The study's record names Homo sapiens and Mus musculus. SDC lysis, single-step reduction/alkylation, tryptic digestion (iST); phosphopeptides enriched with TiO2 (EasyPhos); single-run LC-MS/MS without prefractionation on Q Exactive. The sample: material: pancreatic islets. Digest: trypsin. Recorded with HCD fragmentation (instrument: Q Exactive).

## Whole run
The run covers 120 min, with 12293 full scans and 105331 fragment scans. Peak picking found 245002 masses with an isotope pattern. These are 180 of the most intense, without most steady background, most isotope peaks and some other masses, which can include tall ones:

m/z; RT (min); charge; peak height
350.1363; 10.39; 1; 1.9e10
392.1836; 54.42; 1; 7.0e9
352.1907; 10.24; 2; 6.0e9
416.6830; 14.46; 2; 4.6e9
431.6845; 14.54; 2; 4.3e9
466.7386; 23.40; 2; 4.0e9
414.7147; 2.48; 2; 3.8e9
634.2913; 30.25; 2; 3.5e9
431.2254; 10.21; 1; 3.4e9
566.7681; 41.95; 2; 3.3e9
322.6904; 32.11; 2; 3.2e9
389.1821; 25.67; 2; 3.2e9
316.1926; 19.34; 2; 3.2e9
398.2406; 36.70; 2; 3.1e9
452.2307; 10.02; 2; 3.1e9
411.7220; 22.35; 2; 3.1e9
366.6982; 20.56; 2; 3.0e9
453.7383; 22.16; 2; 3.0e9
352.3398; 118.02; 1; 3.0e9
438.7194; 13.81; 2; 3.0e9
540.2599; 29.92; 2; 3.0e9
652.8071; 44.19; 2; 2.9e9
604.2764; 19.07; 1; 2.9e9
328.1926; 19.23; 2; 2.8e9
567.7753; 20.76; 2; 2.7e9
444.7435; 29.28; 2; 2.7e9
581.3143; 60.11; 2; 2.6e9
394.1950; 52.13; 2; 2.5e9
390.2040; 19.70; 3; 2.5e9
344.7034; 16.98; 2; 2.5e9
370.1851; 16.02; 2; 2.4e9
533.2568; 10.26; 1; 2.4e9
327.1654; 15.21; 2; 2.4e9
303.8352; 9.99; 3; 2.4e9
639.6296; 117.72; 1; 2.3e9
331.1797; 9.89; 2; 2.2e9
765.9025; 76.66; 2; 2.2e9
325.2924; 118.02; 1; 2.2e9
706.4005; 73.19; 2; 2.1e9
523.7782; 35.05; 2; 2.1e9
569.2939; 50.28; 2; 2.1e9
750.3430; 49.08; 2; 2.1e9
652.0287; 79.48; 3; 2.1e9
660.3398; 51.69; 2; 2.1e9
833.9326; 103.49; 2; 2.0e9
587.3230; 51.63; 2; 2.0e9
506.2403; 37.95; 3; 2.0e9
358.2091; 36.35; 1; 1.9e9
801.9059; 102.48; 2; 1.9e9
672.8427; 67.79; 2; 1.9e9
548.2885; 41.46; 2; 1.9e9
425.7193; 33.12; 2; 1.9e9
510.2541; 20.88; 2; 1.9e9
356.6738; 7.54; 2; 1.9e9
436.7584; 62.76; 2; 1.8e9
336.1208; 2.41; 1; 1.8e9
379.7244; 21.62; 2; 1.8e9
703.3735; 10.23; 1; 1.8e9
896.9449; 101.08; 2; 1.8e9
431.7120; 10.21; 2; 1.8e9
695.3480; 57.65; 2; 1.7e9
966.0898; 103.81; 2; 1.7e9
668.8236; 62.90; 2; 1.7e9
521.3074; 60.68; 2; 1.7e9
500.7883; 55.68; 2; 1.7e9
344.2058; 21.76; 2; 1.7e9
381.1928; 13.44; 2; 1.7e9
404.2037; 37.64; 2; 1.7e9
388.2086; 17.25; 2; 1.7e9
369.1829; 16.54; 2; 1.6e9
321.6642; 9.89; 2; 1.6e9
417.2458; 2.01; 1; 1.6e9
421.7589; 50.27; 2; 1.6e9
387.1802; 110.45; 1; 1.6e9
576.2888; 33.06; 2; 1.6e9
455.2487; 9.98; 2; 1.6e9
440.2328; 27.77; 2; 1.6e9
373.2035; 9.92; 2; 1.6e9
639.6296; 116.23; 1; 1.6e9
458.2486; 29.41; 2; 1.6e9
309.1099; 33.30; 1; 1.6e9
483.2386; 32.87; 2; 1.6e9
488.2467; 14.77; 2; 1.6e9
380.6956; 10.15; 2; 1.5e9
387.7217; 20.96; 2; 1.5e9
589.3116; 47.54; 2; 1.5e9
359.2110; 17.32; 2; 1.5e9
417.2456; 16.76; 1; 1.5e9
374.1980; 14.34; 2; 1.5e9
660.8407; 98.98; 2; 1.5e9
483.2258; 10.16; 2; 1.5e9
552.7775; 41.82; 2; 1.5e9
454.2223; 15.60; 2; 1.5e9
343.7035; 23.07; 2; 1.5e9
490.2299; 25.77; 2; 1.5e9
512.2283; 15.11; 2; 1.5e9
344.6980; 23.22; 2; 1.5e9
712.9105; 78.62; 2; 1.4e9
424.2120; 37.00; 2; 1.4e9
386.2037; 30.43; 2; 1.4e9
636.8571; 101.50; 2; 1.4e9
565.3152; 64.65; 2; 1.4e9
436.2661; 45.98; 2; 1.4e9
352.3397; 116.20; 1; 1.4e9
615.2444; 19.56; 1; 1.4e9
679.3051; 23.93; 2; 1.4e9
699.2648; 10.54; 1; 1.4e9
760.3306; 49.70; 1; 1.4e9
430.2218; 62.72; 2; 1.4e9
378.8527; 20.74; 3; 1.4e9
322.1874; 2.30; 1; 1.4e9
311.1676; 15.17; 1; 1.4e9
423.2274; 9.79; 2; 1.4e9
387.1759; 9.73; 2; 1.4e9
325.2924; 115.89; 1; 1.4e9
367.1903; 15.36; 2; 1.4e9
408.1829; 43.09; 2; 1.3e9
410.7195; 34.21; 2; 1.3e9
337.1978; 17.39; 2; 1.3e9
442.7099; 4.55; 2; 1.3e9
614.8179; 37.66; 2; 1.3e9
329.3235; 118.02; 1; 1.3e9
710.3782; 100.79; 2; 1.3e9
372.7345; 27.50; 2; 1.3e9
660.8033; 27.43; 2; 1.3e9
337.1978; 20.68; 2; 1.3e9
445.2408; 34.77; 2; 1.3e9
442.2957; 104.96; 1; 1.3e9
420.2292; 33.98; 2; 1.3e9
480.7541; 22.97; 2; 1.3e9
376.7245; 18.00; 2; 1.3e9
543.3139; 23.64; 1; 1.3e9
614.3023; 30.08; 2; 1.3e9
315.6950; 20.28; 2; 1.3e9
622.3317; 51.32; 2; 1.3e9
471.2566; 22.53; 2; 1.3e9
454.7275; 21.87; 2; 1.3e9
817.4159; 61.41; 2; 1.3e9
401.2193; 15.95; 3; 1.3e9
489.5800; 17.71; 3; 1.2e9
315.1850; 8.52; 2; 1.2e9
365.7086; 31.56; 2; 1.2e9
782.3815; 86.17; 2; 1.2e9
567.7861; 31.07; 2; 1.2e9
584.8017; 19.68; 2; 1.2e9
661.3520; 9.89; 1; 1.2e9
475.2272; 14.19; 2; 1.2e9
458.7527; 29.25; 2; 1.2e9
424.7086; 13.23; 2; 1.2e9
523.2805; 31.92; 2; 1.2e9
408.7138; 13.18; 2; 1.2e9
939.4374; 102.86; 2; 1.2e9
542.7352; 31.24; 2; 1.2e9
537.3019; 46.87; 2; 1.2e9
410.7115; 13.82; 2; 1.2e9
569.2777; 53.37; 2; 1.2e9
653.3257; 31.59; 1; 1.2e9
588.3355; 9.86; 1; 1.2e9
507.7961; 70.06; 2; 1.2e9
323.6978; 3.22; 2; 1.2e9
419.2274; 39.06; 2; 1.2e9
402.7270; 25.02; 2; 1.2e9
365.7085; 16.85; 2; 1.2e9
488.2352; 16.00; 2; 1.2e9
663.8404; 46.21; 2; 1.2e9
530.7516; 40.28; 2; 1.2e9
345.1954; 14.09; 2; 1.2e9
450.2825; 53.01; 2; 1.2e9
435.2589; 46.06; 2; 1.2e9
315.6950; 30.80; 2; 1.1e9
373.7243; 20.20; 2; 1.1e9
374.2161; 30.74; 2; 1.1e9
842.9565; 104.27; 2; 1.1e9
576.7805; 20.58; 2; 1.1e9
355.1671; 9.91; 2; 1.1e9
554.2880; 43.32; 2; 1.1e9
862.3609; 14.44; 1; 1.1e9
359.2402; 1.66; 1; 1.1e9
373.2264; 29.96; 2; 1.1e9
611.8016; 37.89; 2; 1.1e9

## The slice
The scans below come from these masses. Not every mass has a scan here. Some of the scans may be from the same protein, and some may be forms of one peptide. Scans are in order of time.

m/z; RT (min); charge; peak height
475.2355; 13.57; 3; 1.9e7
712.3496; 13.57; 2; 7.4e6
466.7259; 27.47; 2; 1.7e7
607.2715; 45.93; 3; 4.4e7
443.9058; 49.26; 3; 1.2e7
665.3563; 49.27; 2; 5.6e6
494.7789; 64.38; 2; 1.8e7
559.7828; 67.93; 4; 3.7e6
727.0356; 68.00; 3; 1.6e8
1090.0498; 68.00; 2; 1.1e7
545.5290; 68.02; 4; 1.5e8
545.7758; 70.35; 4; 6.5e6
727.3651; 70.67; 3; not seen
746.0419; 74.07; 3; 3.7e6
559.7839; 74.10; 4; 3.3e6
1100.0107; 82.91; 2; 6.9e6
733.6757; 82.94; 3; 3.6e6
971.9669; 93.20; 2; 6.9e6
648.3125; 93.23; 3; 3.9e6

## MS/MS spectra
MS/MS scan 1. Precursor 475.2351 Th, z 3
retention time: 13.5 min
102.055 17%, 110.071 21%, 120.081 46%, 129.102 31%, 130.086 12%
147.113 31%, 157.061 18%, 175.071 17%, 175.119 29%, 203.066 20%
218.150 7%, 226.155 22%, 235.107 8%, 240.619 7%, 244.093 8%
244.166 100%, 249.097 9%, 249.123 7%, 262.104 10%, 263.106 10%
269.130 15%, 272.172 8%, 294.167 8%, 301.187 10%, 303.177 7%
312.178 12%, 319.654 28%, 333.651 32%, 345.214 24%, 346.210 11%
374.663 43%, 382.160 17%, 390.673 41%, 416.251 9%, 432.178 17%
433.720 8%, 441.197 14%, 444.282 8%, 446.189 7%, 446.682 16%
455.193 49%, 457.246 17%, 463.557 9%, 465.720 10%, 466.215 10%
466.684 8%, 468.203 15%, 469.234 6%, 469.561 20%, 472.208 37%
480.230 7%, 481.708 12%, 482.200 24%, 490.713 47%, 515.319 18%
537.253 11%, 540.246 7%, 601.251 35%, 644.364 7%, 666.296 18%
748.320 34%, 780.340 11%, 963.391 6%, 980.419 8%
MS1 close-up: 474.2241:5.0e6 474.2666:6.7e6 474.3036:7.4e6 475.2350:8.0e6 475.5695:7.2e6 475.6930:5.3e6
Assignment: HRGEGENEAVTPK [confident]
Annotation: 102.055 imm E, 110.071 imm H, 129.102 y1-H2O, 130.086 y1-NH3, 147.113 y1, 226.155 y2-H2O, 240.619 b4++, 244.093 internal-EN, 244.166 y2, 269.130 b5++, 294.167 b2, 333.651 b6++, 345.214 y3, 382.160 b7-NH3++, 390.673 b7++, 444.282 y4, 446.189 b8-H2O++, 446.682 b8-NH3++, 455.193 b8++, 469.234 precursor-H2O+++, 469.561 precursor-NH3+++, 480.230 b4, 481.708 b9-H2O++, 482.200 b9-NH3++, 490.713 b9++, 515.319 y5, 537.253 b5, 540.246 b10++, 644.364 y6, 666.296 b6, 780.340 b7, 963.391 b9-NH3, 980.419 b9

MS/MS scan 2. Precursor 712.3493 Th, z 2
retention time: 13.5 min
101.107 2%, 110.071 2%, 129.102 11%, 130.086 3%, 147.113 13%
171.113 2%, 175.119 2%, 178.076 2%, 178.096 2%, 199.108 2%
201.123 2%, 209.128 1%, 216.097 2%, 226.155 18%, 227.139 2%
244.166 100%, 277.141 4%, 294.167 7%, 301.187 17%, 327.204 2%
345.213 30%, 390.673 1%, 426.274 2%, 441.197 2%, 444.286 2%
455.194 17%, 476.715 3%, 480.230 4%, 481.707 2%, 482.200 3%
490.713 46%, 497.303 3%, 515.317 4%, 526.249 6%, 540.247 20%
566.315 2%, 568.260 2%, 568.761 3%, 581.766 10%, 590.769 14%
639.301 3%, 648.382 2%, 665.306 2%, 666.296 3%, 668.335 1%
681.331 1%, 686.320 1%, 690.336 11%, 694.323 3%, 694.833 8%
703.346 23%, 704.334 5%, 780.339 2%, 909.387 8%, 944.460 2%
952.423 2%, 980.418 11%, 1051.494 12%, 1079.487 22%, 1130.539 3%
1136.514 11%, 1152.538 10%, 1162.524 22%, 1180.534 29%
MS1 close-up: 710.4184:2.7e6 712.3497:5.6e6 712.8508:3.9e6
The same neutral mass as scan 1, in a different charge state and at about the same time. Recurring here: that scan's b9, b9++, b10++, y1, y2, y3, y4 and y5.
Assignment: HRGEGENEAVTPK [confident]
Annotation: 101.107 imm K, 110.071 imm H, 129.102 y1-H2O, 130.086 y1-NH3, 147.113 y1, 171.113 internal-AV, 199.108 internal-TP, 201.123 internal-VT, 226.155 y2-H2O, 227.139 y2-NH3, 244.166 y2, 277.141 b2-NH3, 294.167 b2, 327.204 y3-H2O, 345.213 y3, 390.673 b7++, 426.274 y4-H2O, 444.286 y4, 455.194 b8++, 480.230 b4, 481.707 b9-H2O++, 482.200 b9-NH3++, 490.713 b9++, 515.317 y5, 540.247 b10++, 581.766 b11-H2O++, 590.769 b11++, 639.301 b12++, 666.296 b6, 703.346 precursor-H2O++, 780.339 b7, 909.387 b8, 944.460 y9, 952.423 a9, 980.418 b9, 1051.494 a10, 1079.487 b10, 1130.539 y11, 1152.538 a11, 1162.524 b11-H2O, 1180.534 b11

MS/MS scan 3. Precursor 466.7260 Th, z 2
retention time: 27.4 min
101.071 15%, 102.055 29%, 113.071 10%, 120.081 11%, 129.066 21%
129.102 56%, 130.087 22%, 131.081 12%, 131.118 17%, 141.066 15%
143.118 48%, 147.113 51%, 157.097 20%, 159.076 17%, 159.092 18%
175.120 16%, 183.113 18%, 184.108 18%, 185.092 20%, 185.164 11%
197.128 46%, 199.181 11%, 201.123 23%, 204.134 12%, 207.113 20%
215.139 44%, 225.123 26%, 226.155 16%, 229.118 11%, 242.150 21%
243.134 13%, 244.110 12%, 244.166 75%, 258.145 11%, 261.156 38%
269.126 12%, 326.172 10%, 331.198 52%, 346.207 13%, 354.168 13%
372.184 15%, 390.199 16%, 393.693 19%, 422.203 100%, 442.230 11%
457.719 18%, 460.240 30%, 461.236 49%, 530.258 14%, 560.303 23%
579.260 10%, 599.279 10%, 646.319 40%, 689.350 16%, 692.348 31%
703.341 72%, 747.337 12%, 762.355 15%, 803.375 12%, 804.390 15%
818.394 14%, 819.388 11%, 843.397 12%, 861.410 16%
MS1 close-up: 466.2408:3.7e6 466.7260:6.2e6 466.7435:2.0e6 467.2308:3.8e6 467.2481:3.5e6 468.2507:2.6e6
Assignment: not identified

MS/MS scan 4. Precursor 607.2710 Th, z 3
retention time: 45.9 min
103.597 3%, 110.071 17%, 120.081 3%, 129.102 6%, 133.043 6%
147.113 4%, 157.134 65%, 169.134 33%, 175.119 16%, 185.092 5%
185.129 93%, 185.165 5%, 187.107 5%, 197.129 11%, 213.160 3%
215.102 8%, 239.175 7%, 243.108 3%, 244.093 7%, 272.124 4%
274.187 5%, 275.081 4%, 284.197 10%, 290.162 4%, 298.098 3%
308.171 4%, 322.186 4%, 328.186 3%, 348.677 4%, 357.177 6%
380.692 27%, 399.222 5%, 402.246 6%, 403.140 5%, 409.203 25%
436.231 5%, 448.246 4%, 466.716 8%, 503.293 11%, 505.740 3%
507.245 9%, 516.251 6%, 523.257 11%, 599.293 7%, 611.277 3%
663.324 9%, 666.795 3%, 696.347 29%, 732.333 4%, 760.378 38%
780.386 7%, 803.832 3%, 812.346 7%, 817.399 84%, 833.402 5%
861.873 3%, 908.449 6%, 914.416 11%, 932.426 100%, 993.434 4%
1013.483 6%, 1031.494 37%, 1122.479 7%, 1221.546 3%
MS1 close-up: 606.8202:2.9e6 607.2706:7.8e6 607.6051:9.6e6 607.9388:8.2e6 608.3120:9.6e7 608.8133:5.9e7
Assignment: PVC(cam)NQVEC(cam)HPYFNR [confident]
Annotation: 110.071 imm H, 120.081 imm F, 133.043 imm C(cam), 169.134 a2, 175.119 y1, 197.129 b2, 348.677 y5++, 436.231 y3, 599.293 y4, 611.277 y9++, 666.795 y10-NH3++, 696.347 y5, 732.333 y11++, 803.832 y12-NH3++, 812.346 y12++, 833.402 y6, 861.873 y13++, 993.434 y7, 1122.479 y8, 1221.546 y9

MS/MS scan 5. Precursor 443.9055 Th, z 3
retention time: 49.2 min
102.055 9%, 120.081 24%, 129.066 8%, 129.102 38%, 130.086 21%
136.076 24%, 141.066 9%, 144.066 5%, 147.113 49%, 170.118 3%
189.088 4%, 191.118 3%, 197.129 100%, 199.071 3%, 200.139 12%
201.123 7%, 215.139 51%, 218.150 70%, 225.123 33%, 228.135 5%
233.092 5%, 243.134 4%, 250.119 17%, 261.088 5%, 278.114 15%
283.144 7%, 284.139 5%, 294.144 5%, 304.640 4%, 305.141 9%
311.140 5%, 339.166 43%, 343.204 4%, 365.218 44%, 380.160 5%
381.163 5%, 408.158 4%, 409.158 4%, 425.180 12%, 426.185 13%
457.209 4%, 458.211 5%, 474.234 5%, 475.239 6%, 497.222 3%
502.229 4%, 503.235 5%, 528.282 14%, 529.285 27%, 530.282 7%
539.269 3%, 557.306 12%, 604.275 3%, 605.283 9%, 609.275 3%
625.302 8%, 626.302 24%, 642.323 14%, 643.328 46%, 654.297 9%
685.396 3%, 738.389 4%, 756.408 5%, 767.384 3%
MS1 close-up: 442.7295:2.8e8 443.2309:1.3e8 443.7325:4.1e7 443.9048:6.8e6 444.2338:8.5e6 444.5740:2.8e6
Assignment: DTDISIKPEGVR [tentative]
Annotation: 102.055 imm E, 189.088 a2, 199.071 b2-H2O, 343.204 y6++, 557.306 y5, 685.396 y6

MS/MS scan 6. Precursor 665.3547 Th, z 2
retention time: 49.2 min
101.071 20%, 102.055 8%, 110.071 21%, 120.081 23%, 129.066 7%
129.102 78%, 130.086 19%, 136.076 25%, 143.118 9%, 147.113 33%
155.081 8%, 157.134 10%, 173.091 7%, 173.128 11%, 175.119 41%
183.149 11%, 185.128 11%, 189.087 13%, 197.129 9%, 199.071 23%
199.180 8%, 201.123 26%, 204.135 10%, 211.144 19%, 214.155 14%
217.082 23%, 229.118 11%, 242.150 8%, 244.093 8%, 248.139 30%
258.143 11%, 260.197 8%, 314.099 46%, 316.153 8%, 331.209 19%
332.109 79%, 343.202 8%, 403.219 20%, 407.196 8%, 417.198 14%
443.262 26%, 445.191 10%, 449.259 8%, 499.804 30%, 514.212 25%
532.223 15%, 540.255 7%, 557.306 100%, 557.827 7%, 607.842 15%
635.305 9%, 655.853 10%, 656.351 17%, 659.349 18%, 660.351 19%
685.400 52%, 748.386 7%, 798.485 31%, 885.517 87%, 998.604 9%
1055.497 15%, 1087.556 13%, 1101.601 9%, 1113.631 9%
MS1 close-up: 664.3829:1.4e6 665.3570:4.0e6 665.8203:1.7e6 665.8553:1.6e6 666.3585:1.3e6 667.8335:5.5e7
Assignment: DTDISIKPEGVR [confident]
Annotation: 102.055 imm E, 173.128 internal-IS-CO, 175.119 y1, 189.087 a2, 199.071 b2-H2O, 201.123 internal-IS, 217.082 b2, 229.118 internal-DI, 314.099 b3-H2O, 316.153 internal-DIS, 331.209 y3, 332.109 b3, 343.202 y6++, 417.198 a4, 443.262 y8++, 445.191 b4, 499.804 y9++, 514.212 b5-H2O, 532.223 b5, 557.306 y5, 607.842 y11++, 656.351 precursor-H2O++, 685.400 y6, 798.485 y7, 885.517 y8, 998.604 y9, 1113.631 y10

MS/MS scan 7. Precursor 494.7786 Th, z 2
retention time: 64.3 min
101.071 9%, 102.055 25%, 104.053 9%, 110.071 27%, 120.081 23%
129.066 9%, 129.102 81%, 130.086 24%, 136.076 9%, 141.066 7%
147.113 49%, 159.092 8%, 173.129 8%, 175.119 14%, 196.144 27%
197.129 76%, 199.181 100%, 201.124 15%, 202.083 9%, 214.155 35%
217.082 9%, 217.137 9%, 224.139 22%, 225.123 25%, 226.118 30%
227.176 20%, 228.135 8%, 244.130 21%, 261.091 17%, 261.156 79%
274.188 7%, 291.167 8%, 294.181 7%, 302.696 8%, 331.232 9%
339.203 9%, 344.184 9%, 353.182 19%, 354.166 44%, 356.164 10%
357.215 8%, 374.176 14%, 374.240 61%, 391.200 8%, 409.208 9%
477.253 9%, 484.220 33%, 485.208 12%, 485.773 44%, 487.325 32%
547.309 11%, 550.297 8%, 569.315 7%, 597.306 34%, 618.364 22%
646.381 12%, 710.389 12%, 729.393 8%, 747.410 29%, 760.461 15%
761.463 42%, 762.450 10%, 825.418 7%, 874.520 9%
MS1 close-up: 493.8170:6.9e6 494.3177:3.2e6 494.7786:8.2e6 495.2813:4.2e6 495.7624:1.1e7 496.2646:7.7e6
Assignment: QLEMILNK [confident]
Annotation: 101.071 a1, 102.055 imm E, 104.053 imm M, 129.102 y1-H2O, 130.086 y1-NH3, 147.113 y1, 199.181 internal-IL-CO, 214.155 a2, 224.139 b2-H2O, 225.123 b2-NH3, 227.176 internal-IL, 228.135 internal-LN, 244.130 y2-NH3, 261.091 internal-EM, 261.156 y2, 353.182 b3-H2O, 354.166 b3-NH3, 356.164 internal-LEM-H2O, 357.215 y3-NH3, 374.176 internal-LEM, 374.240 y3, 484.220 b4-H2O, 485.208 b4-NH3, 485.773 precursor-H2O++, 487.325 y4, 597.306 b5-H2O, 618.364 y5, 710.389 b6-H2O, 729.393 y6-H2O, 747.410 y6, 825.418 b7-NH3

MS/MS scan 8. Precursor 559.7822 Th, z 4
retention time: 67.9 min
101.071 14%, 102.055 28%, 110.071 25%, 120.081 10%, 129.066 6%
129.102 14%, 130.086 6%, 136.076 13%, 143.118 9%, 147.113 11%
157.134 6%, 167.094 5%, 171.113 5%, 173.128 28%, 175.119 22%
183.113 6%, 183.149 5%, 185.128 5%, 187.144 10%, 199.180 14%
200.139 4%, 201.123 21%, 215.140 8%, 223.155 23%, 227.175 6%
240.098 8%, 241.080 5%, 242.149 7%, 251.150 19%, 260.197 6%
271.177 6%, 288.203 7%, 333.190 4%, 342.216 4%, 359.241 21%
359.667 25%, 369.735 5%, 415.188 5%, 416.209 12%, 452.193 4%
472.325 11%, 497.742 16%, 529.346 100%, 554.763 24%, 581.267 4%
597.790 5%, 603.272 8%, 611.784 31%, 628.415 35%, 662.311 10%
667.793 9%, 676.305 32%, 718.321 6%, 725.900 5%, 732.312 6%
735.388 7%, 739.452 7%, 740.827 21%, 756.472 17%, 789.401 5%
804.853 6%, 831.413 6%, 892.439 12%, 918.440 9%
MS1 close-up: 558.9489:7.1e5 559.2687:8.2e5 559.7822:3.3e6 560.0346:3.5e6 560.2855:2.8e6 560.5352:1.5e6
Assignment: (cam)-HIDSAHLYNNEEQVGLAIR [doubtful]; alternatively HIDSAH(cam)LYNNEEQVGLAIR [doubtful]; alternatively HID(cam)SAHLYNNEEQVGLAIR [doubtful]; alternatively H(cam)IDSAHLYNNEEQVGLAIR [doubtful]
The fragments leave the site open.
Annotation (top candidate): 101.071 imm Q, 102.055 imm E, 110.071 imm H, 136.076 imm Y, 143.118 internal-GL-CO, 157.134 internal-LA-CO, 167.094 a1, 171.113 internal-GL, 175.119 y1, 185.128 internal-LA, 223.155 internal-HL-CO, 242.149 internal-GLA, 251.150 internal-HL, 271.177 y2-NH3, 288.203 y2, 342.216 y3-NH3, 359.241 y3, 359.667 b6++, 416.209 b7++, 472.325 y4, 497.742 b8++, 529.346 y5, 554.763 b9++, 581.267 b5, 603.272 b10-NH3++, 611.784 b10++, 628.415 y6, 667.793 b11-NH3++, 676.305 b11++, 718.321 b6, 732.312 b12-NH3++, 739.452 y7-NH3, 740.827 b12++, 756.472 y7, 804.853 b13++, 831.413 b7

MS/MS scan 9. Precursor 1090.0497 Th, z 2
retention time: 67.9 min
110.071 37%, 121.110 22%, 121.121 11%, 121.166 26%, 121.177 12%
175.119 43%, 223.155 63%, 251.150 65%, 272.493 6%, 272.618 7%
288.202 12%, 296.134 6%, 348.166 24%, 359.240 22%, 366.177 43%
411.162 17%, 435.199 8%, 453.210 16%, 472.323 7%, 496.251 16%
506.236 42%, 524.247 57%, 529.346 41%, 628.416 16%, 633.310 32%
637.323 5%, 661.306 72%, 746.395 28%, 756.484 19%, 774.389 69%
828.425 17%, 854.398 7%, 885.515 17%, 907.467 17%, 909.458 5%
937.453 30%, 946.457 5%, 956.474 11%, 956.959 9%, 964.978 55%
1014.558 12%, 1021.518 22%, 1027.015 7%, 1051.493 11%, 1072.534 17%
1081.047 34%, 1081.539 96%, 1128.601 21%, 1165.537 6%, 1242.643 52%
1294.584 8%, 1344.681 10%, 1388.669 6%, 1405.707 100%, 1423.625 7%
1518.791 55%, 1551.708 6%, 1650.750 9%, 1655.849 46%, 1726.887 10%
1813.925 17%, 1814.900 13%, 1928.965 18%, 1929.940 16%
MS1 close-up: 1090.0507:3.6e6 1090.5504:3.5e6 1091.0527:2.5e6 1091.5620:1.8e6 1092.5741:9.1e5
Assignment: HIDSAHLYNNEEQVGLAIR [confident]
Annotation: 110.071 imm H, 175.119 y1, 223.155 a2, 251.150 b2, 288.202 y2, 296.134 internal-SAH, 348.166 b3-H2O, 359.240 y3, 366.177 b3, 411.162 internal-DSAH, 435.199 b4-H2O, 453.210 b4, 472.323 y4, 496.251 a5, 506.236 b5-H2O, 524.247 b5, 529.346 y5, 628.416 y6, 633.310 a6, 661.306 b6, 746.395 a7, 774.389 b7, 828.425 y14++, 885.515 y8, 907.467 y16++, 909.458 a8, 937.453 b8, 946.457 b17++, 964.978 y17++, 1014.558 y9, 1021.518 y18++, 1051.493 b9, 1081.047 precursor-H2O++, 1081.539 precursor-NH3++, 1128.601 y10, 1165.537 b10, 1242.643 y11, 1294.584 b11, 1388.669 y12-NH3, 1405.707 y12, 1423.625 b12, 1518.791 y13, 1650.750 b14, 1655.849 y14, 1726.887 y15, 1813.925 y16

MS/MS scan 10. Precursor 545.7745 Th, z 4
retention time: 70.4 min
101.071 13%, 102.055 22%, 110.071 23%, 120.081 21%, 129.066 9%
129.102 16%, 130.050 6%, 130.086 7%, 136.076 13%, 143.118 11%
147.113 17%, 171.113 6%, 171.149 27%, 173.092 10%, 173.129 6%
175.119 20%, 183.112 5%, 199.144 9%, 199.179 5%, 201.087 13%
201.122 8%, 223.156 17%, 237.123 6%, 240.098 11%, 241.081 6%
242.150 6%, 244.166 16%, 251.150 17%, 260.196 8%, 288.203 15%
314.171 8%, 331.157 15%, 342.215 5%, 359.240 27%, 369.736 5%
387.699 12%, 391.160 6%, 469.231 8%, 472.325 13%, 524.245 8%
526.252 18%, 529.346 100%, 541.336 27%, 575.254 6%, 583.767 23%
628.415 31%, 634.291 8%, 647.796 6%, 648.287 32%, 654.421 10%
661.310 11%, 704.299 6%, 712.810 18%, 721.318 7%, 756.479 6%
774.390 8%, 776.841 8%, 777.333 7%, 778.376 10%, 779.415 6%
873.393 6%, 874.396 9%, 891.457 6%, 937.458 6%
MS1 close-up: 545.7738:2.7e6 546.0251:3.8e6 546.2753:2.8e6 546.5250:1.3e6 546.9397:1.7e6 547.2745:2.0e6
Compared with scan 9, the neutral mass is about 0.98 Da heavier. Recurring here: scan 9's b7, b8, y1, y2, y3, y4, y5 and y6.
Assignment: HIDSAHLYNN(deam)EEQVGLAIR [fairly confident]; alternatively HIDSAHLYN(deam)NEEQVGLAIR [doubtful]
The fragments leave the site open.
Annotation (top candidate): 101.071 imm Q, 102.055 imm E, 110.071 imm H, 136.076 imm Y, 143.118 internal-GL-CO, 171.113 internal-GL, 175.119 y1, 223.156 a2, 242.150 internal-GLA, 251.150 b2, 288.203 y2, 331.157 b6++, 342.215 y3-NH3, 359.240 y3, 387.699 b7++, 469.231 b8++, 472.325 y4, 524.245 b5, 526.252 b9++, 529.346 y5, 575.254 b10-NH3++, 583.767 b10++, 628.415 y6, 648.287 b11++, 661.310 b6, 704.299 b12-NH3++, 712.810 b12++, 756.479 y7, 774.390 b7, 776.841 b13++, 937.458 b8

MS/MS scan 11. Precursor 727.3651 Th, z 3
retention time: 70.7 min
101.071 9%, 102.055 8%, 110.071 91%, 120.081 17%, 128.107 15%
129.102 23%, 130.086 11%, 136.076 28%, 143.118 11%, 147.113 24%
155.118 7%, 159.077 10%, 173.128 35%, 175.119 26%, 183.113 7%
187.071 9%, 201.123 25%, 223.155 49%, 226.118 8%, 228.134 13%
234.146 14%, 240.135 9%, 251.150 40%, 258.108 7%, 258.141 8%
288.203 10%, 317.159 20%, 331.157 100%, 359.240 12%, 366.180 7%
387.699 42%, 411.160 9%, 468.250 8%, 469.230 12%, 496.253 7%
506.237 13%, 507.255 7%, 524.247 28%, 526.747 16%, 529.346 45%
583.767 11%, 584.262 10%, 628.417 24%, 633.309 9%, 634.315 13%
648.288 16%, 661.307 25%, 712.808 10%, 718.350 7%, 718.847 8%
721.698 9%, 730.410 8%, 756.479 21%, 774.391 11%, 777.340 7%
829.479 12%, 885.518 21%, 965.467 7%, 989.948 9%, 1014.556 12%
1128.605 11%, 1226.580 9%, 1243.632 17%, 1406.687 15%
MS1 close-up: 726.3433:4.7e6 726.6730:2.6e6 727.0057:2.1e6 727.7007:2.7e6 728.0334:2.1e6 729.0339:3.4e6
The same neutral mass as scan 10, in a different charge state and at about the same time. A modification may sit on another residue here, which would move the fragments between the two sites. The peaks in common include scan 10's b11++, b12++, y1, y2, y3, y5, y6 and y7.
Assignment: HIDSAHLYN(deam)NEEQVGLAIR [confident]
Annotation: 101.071 imm Q, 102.055 imm E, 110.071 imm H, 136.076 imm Y, 159.077 internal-SA, 175.119 y1, 223.155 a2, 228.134 internal-QV, 251.150 b2, 258.108 internal-EQ, 288.203 y2, 331.157 b6++, 359.240 y3, 366.180 b3, 387.699 b7++, 411.160 internal-DSAH, 469.230 b8++, 496.253 a5, 506.237 b5-H2O, 524.247 b5, 526.747 b9++, 529.346 y5, 583.767 b10++, 628.417 y6, 633.309 a6, 648.288 b11++, 661.307 b6, 712.808 b12++, 756.479 y7, 774.391 b7, 885.518 y8, 965.467 y17++, 1014.556 y9, 1128.605 y10, 1243.632 y11, 1406.687 y12

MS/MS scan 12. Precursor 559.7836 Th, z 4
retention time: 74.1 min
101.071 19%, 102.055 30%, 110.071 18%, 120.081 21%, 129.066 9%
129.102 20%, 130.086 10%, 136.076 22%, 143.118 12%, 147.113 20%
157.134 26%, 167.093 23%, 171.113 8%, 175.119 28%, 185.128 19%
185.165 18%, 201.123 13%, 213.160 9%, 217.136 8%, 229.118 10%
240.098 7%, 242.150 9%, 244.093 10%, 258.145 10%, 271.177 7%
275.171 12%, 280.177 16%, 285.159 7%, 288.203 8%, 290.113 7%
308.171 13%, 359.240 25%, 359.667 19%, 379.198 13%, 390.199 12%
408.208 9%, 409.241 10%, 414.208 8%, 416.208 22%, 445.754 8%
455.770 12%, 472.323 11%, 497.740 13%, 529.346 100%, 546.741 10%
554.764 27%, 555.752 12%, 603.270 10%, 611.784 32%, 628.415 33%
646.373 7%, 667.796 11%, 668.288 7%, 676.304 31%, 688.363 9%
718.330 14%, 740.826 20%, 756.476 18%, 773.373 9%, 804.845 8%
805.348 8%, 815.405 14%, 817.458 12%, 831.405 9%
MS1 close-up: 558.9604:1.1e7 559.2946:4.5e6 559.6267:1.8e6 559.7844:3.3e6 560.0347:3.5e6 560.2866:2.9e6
Assignment: (cam)-HIDSAHLYNNEEQVGLAIR [tentative]; alternatively H(cam)IDSAHLYNNEEQVGLAIR [doubtful]
The fragments leave the site open.
Annotation (top candidate): 101.071 imm Q, 102.055 imm E, 110.071 imm H, 136.076 imm Y, 143.118 internal-GL-CO, 157.134 internal-LA-CO, 167.093 a1, 171.113 internal-GL, 175.119 y1, 185.128 internal-LA, 201.123 internal-ID-CO, 229.118 internal-ID, 242.150 internal-GLA, 244.093 internal-NE, 271.177 y2-NH3, 280.177 a2, 288.203 y2, 308.171 b2, 359.240 y3, 359.667 b6++, 416.208 b7++, 472.323 y4, 497.740 b8++, 529.346 y5, 554.764 b9++, 603.270 b10-NH3++, 611.784 b10++, 628.415 y6, 667.796 b11-NH3++, 676.304 b11++, 718.330 b6, 740.826 b12++, 756.476 y7, 831.405 b7

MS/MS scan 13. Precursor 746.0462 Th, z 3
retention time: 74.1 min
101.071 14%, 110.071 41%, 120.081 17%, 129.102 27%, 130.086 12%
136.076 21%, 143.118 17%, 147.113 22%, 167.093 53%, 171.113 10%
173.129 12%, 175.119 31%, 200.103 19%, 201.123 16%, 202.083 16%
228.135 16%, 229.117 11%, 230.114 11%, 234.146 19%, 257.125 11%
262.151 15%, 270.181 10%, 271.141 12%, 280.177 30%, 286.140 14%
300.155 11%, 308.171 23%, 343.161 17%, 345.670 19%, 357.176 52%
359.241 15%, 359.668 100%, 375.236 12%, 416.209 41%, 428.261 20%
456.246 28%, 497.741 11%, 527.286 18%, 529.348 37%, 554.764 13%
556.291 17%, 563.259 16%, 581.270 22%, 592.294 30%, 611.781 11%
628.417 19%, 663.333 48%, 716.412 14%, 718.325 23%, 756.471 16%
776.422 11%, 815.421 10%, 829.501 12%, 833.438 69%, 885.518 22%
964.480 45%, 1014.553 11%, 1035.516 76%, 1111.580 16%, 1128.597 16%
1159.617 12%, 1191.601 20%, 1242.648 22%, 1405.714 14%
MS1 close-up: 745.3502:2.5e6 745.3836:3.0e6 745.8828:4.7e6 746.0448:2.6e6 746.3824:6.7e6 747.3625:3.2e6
Assignment: H(cam)IDSAHLYNNEEQVGLAIR [tentative]; alternatively (cam)-HIDSAHLYNNEEQVGLAIR [doubtful]
The fragments leave the site open.
Annotation (top candidate): 101.071 imm Q, 110.071 imm H, 136.076 imm Y, 143.118 internal-GL-CO, 167.093 a1, 171.113 internal-GL, 175.119 y1, 201.123 internal-ID-CO, 228.135 internal-QV, 229.117 internal-ID, 270.181 internal-VGL, 280.177 a2, 308.171 b2, 357.176 internal-EQV, 359.241 y3, 359.668 b6++, 416.209 b7++, 497.741 b8++, 529.348 y5, 554.764 b9++, 556.291 y10-NH3++, 563.259 b5-H2O, 581.270 b5, 611.781 b10++, 628.417 y6, 718.325 b6, 756.471 y7, 885.518 y8, 1014.553 y9, 1111.580 y10-NH3, 1128.597 y10, 1242.648 y11, 1405.714 y12

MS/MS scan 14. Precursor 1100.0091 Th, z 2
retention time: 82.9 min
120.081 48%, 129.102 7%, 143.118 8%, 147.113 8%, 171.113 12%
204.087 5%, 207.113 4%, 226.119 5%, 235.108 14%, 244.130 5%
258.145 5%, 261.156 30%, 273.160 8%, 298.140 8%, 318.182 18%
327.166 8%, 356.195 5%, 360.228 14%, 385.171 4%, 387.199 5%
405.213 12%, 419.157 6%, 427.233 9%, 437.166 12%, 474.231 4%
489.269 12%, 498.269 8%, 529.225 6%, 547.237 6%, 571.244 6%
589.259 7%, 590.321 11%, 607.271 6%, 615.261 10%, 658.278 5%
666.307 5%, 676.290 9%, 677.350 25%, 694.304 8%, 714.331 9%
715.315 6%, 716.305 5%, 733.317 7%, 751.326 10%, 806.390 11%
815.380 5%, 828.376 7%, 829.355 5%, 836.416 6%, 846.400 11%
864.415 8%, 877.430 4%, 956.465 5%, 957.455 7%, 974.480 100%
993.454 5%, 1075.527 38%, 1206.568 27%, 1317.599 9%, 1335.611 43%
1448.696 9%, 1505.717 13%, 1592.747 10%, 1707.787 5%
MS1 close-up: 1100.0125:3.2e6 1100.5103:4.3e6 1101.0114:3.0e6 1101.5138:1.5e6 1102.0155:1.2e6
Assignment: GLFSSDSGIEMTPAESTEVNK [confident]
Annotation: 120.081 imm F, 129.102 y1-H2O, 143.118 a2, 147.113 y1, 171.113 b2, 207.113 internal-FS-CO, 235.108 internal-FS, 244.130 y2-NH3, 258.145 internal-SGI, 261.156 y2, 298.140 internal-PAE, 318.182 b3, 360.228 y3, 385.171 internal-PAES, 387.199 b4-H2O, 405.213 b4, 437.166 internal-FSSD, 474.231 b5-H2O, 489.269 y4, 589.259 b6-H2O, 590.321 y5, 607.271 b6, 615.261 internal-PAESTE, 666.307 a7, 676.290 b7-H2O, 677.350 y6, 694.304 b7, 733.317 b8-H2O, 751.326 b8, 806.390 y7, 836.416 a9, 846.400 b9-H2O, 864.415 b9, 877.430 y8, 956.465 y9-H2O, 957.455 y9-NH3, 974.480 y9, 993.454 b10, 1075.527 y10, 1206.568 y11, 1317.599 y12-H2O, 1335.611 y12, 1448.696 y13, 1505.717 y14, 1592.747 y15, 1707.787 y16

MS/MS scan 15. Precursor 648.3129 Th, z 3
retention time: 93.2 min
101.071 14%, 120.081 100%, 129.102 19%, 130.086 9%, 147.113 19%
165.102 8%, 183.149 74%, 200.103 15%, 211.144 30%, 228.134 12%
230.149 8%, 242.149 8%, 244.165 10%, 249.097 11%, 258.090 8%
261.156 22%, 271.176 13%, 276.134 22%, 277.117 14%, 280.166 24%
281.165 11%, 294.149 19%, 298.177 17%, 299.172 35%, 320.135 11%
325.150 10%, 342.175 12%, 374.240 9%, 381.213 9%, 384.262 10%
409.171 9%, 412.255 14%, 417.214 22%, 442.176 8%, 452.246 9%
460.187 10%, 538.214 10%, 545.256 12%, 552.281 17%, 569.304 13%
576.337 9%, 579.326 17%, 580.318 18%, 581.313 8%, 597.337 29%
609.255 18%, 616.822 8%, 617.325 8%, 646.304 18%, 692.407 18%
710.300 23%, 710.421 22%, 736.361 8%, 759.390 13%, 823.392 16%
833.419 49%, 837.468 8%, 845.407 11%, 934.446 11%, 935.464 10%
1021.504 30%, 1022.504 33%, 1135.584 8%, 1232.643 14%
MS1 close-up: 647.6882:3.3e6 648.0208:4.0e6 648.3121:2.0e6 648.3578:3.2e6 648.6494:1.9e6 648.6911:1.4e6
Assignment: QNVQVFEFQLTAEDM(ox)K [confident]
Annotation: 101.071 a1, 120.081 imm F, 129.102 y1-H2O, 130.086 y1-NH3, 147.113 y1, 230.149 y2-CH4SO, 276.134 y2-H2O, 277.117 y2-NH3, 294.149 y2, 325.150 b3-NH3, 342.175 b3, 409.171 y3, 538.214 y4, 545.256 y5-CH4SO, 552.281 b5-NH3, 569.304 b5, 609.255 y5, 646.304 y6-CH4SO, 710.300 y6, 759.390 y7-CH4SO, 823.392 y7, 845.407 b7
Likely also present: QAVLGAGLPISTPC(cam)TTINK, 3+, precursor 647.69. Ions: 200.103 b2, 261.156 y2, 299.172 b3, 374.240 y3, 412.255 b4, 576.337 y5, 597.337 b7, 710.421 b8, 736.361 y6, 833.419 y7

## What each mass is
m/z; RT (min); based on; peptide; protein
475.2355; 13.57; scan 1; HRGEGENEAVTPK; RTN1
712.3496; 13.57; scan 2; HRGEGENEAVTPK; RTN1
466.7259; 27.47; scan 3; no label; -
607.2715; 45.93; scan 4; PVC(cam)NQVEC(cam)HPYFNR; AKR1C3
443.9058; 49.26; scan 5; DTDISIKPEGVR (uncertain); RTN1, if the peptide is right
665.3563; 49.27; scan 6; DTDISIKPEGVR; RTN1
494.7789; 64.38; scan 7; QLEMILNK; AKR1C3 (or a close relative)
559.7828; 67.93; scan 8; (cam)-HIDSAHLYNNEEQVGLAIR (only a guess); AKR1C3 (or a close relative), if the peptide is right
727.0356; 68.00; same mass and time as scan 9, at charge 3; HIDSAHLYNNEEQVGLAIR; AKR1C3 (or a close relative)
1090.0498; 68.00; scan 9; HIDSAHLYNNEEQVGLAIR; AKR1C3 (or a close relative)
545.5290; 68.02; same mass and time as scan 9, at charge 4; HIDSAHLYNNEEQVGLAIR; AKR1C3 (or a close relative)
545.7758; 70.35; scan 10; HIDSAHLYNN(deam)EEQVGLAIR (site uncertain); AKR1C3 (or a close relative)
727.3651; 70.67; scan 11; HIDSAHLYN(deam)NEEQVGLAIR; AKR1C3 (or a close relative)
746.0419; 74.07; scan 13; H(cam)IDSAHLYNNEEQVGLAIR (only a guess); AKR1C3 (or a close relative), if the peptide is right
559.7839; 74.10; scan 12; (cam)-HIDSAHLYNNEEQVGLAIR (only a guess); AKR1C3 (or a close relative), if the peptide is right
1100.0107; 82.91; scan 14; GLFSSDSGIEMTPAESTEVNK; RTN1
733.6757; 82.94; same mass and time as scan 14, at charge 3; GLFSSDSGIEMTPAESTEVNK; RTN1
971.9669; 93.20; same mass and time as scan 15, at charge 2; QNVQVFEFQLTAEDM(ox)K; AKR1C3
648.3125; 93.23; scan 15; QNVQVFEFQLTAEDM(ox)K; AKR1C3

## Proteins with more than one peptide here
- Scans 1, 2, 6 and 14: 3 peptides of Reticulon-1 (RTN1, Q16799). These scans cover residues 24-36, 160-180 and 226-237 of its 776 residues. Scan 5 may belong here too.
- Scans 4, 7, 9, 10, 11 and 15: 4 peptides of Aldo-keto reductase family 1 member C3 (AKR1C3, P42330). These scans cover residues 48-66, 172-179, 186-199 and 279-294 of its 323 residues. 2 of the peptides could also come from a close relative. Scans 8, 12 and 13 may belong here too.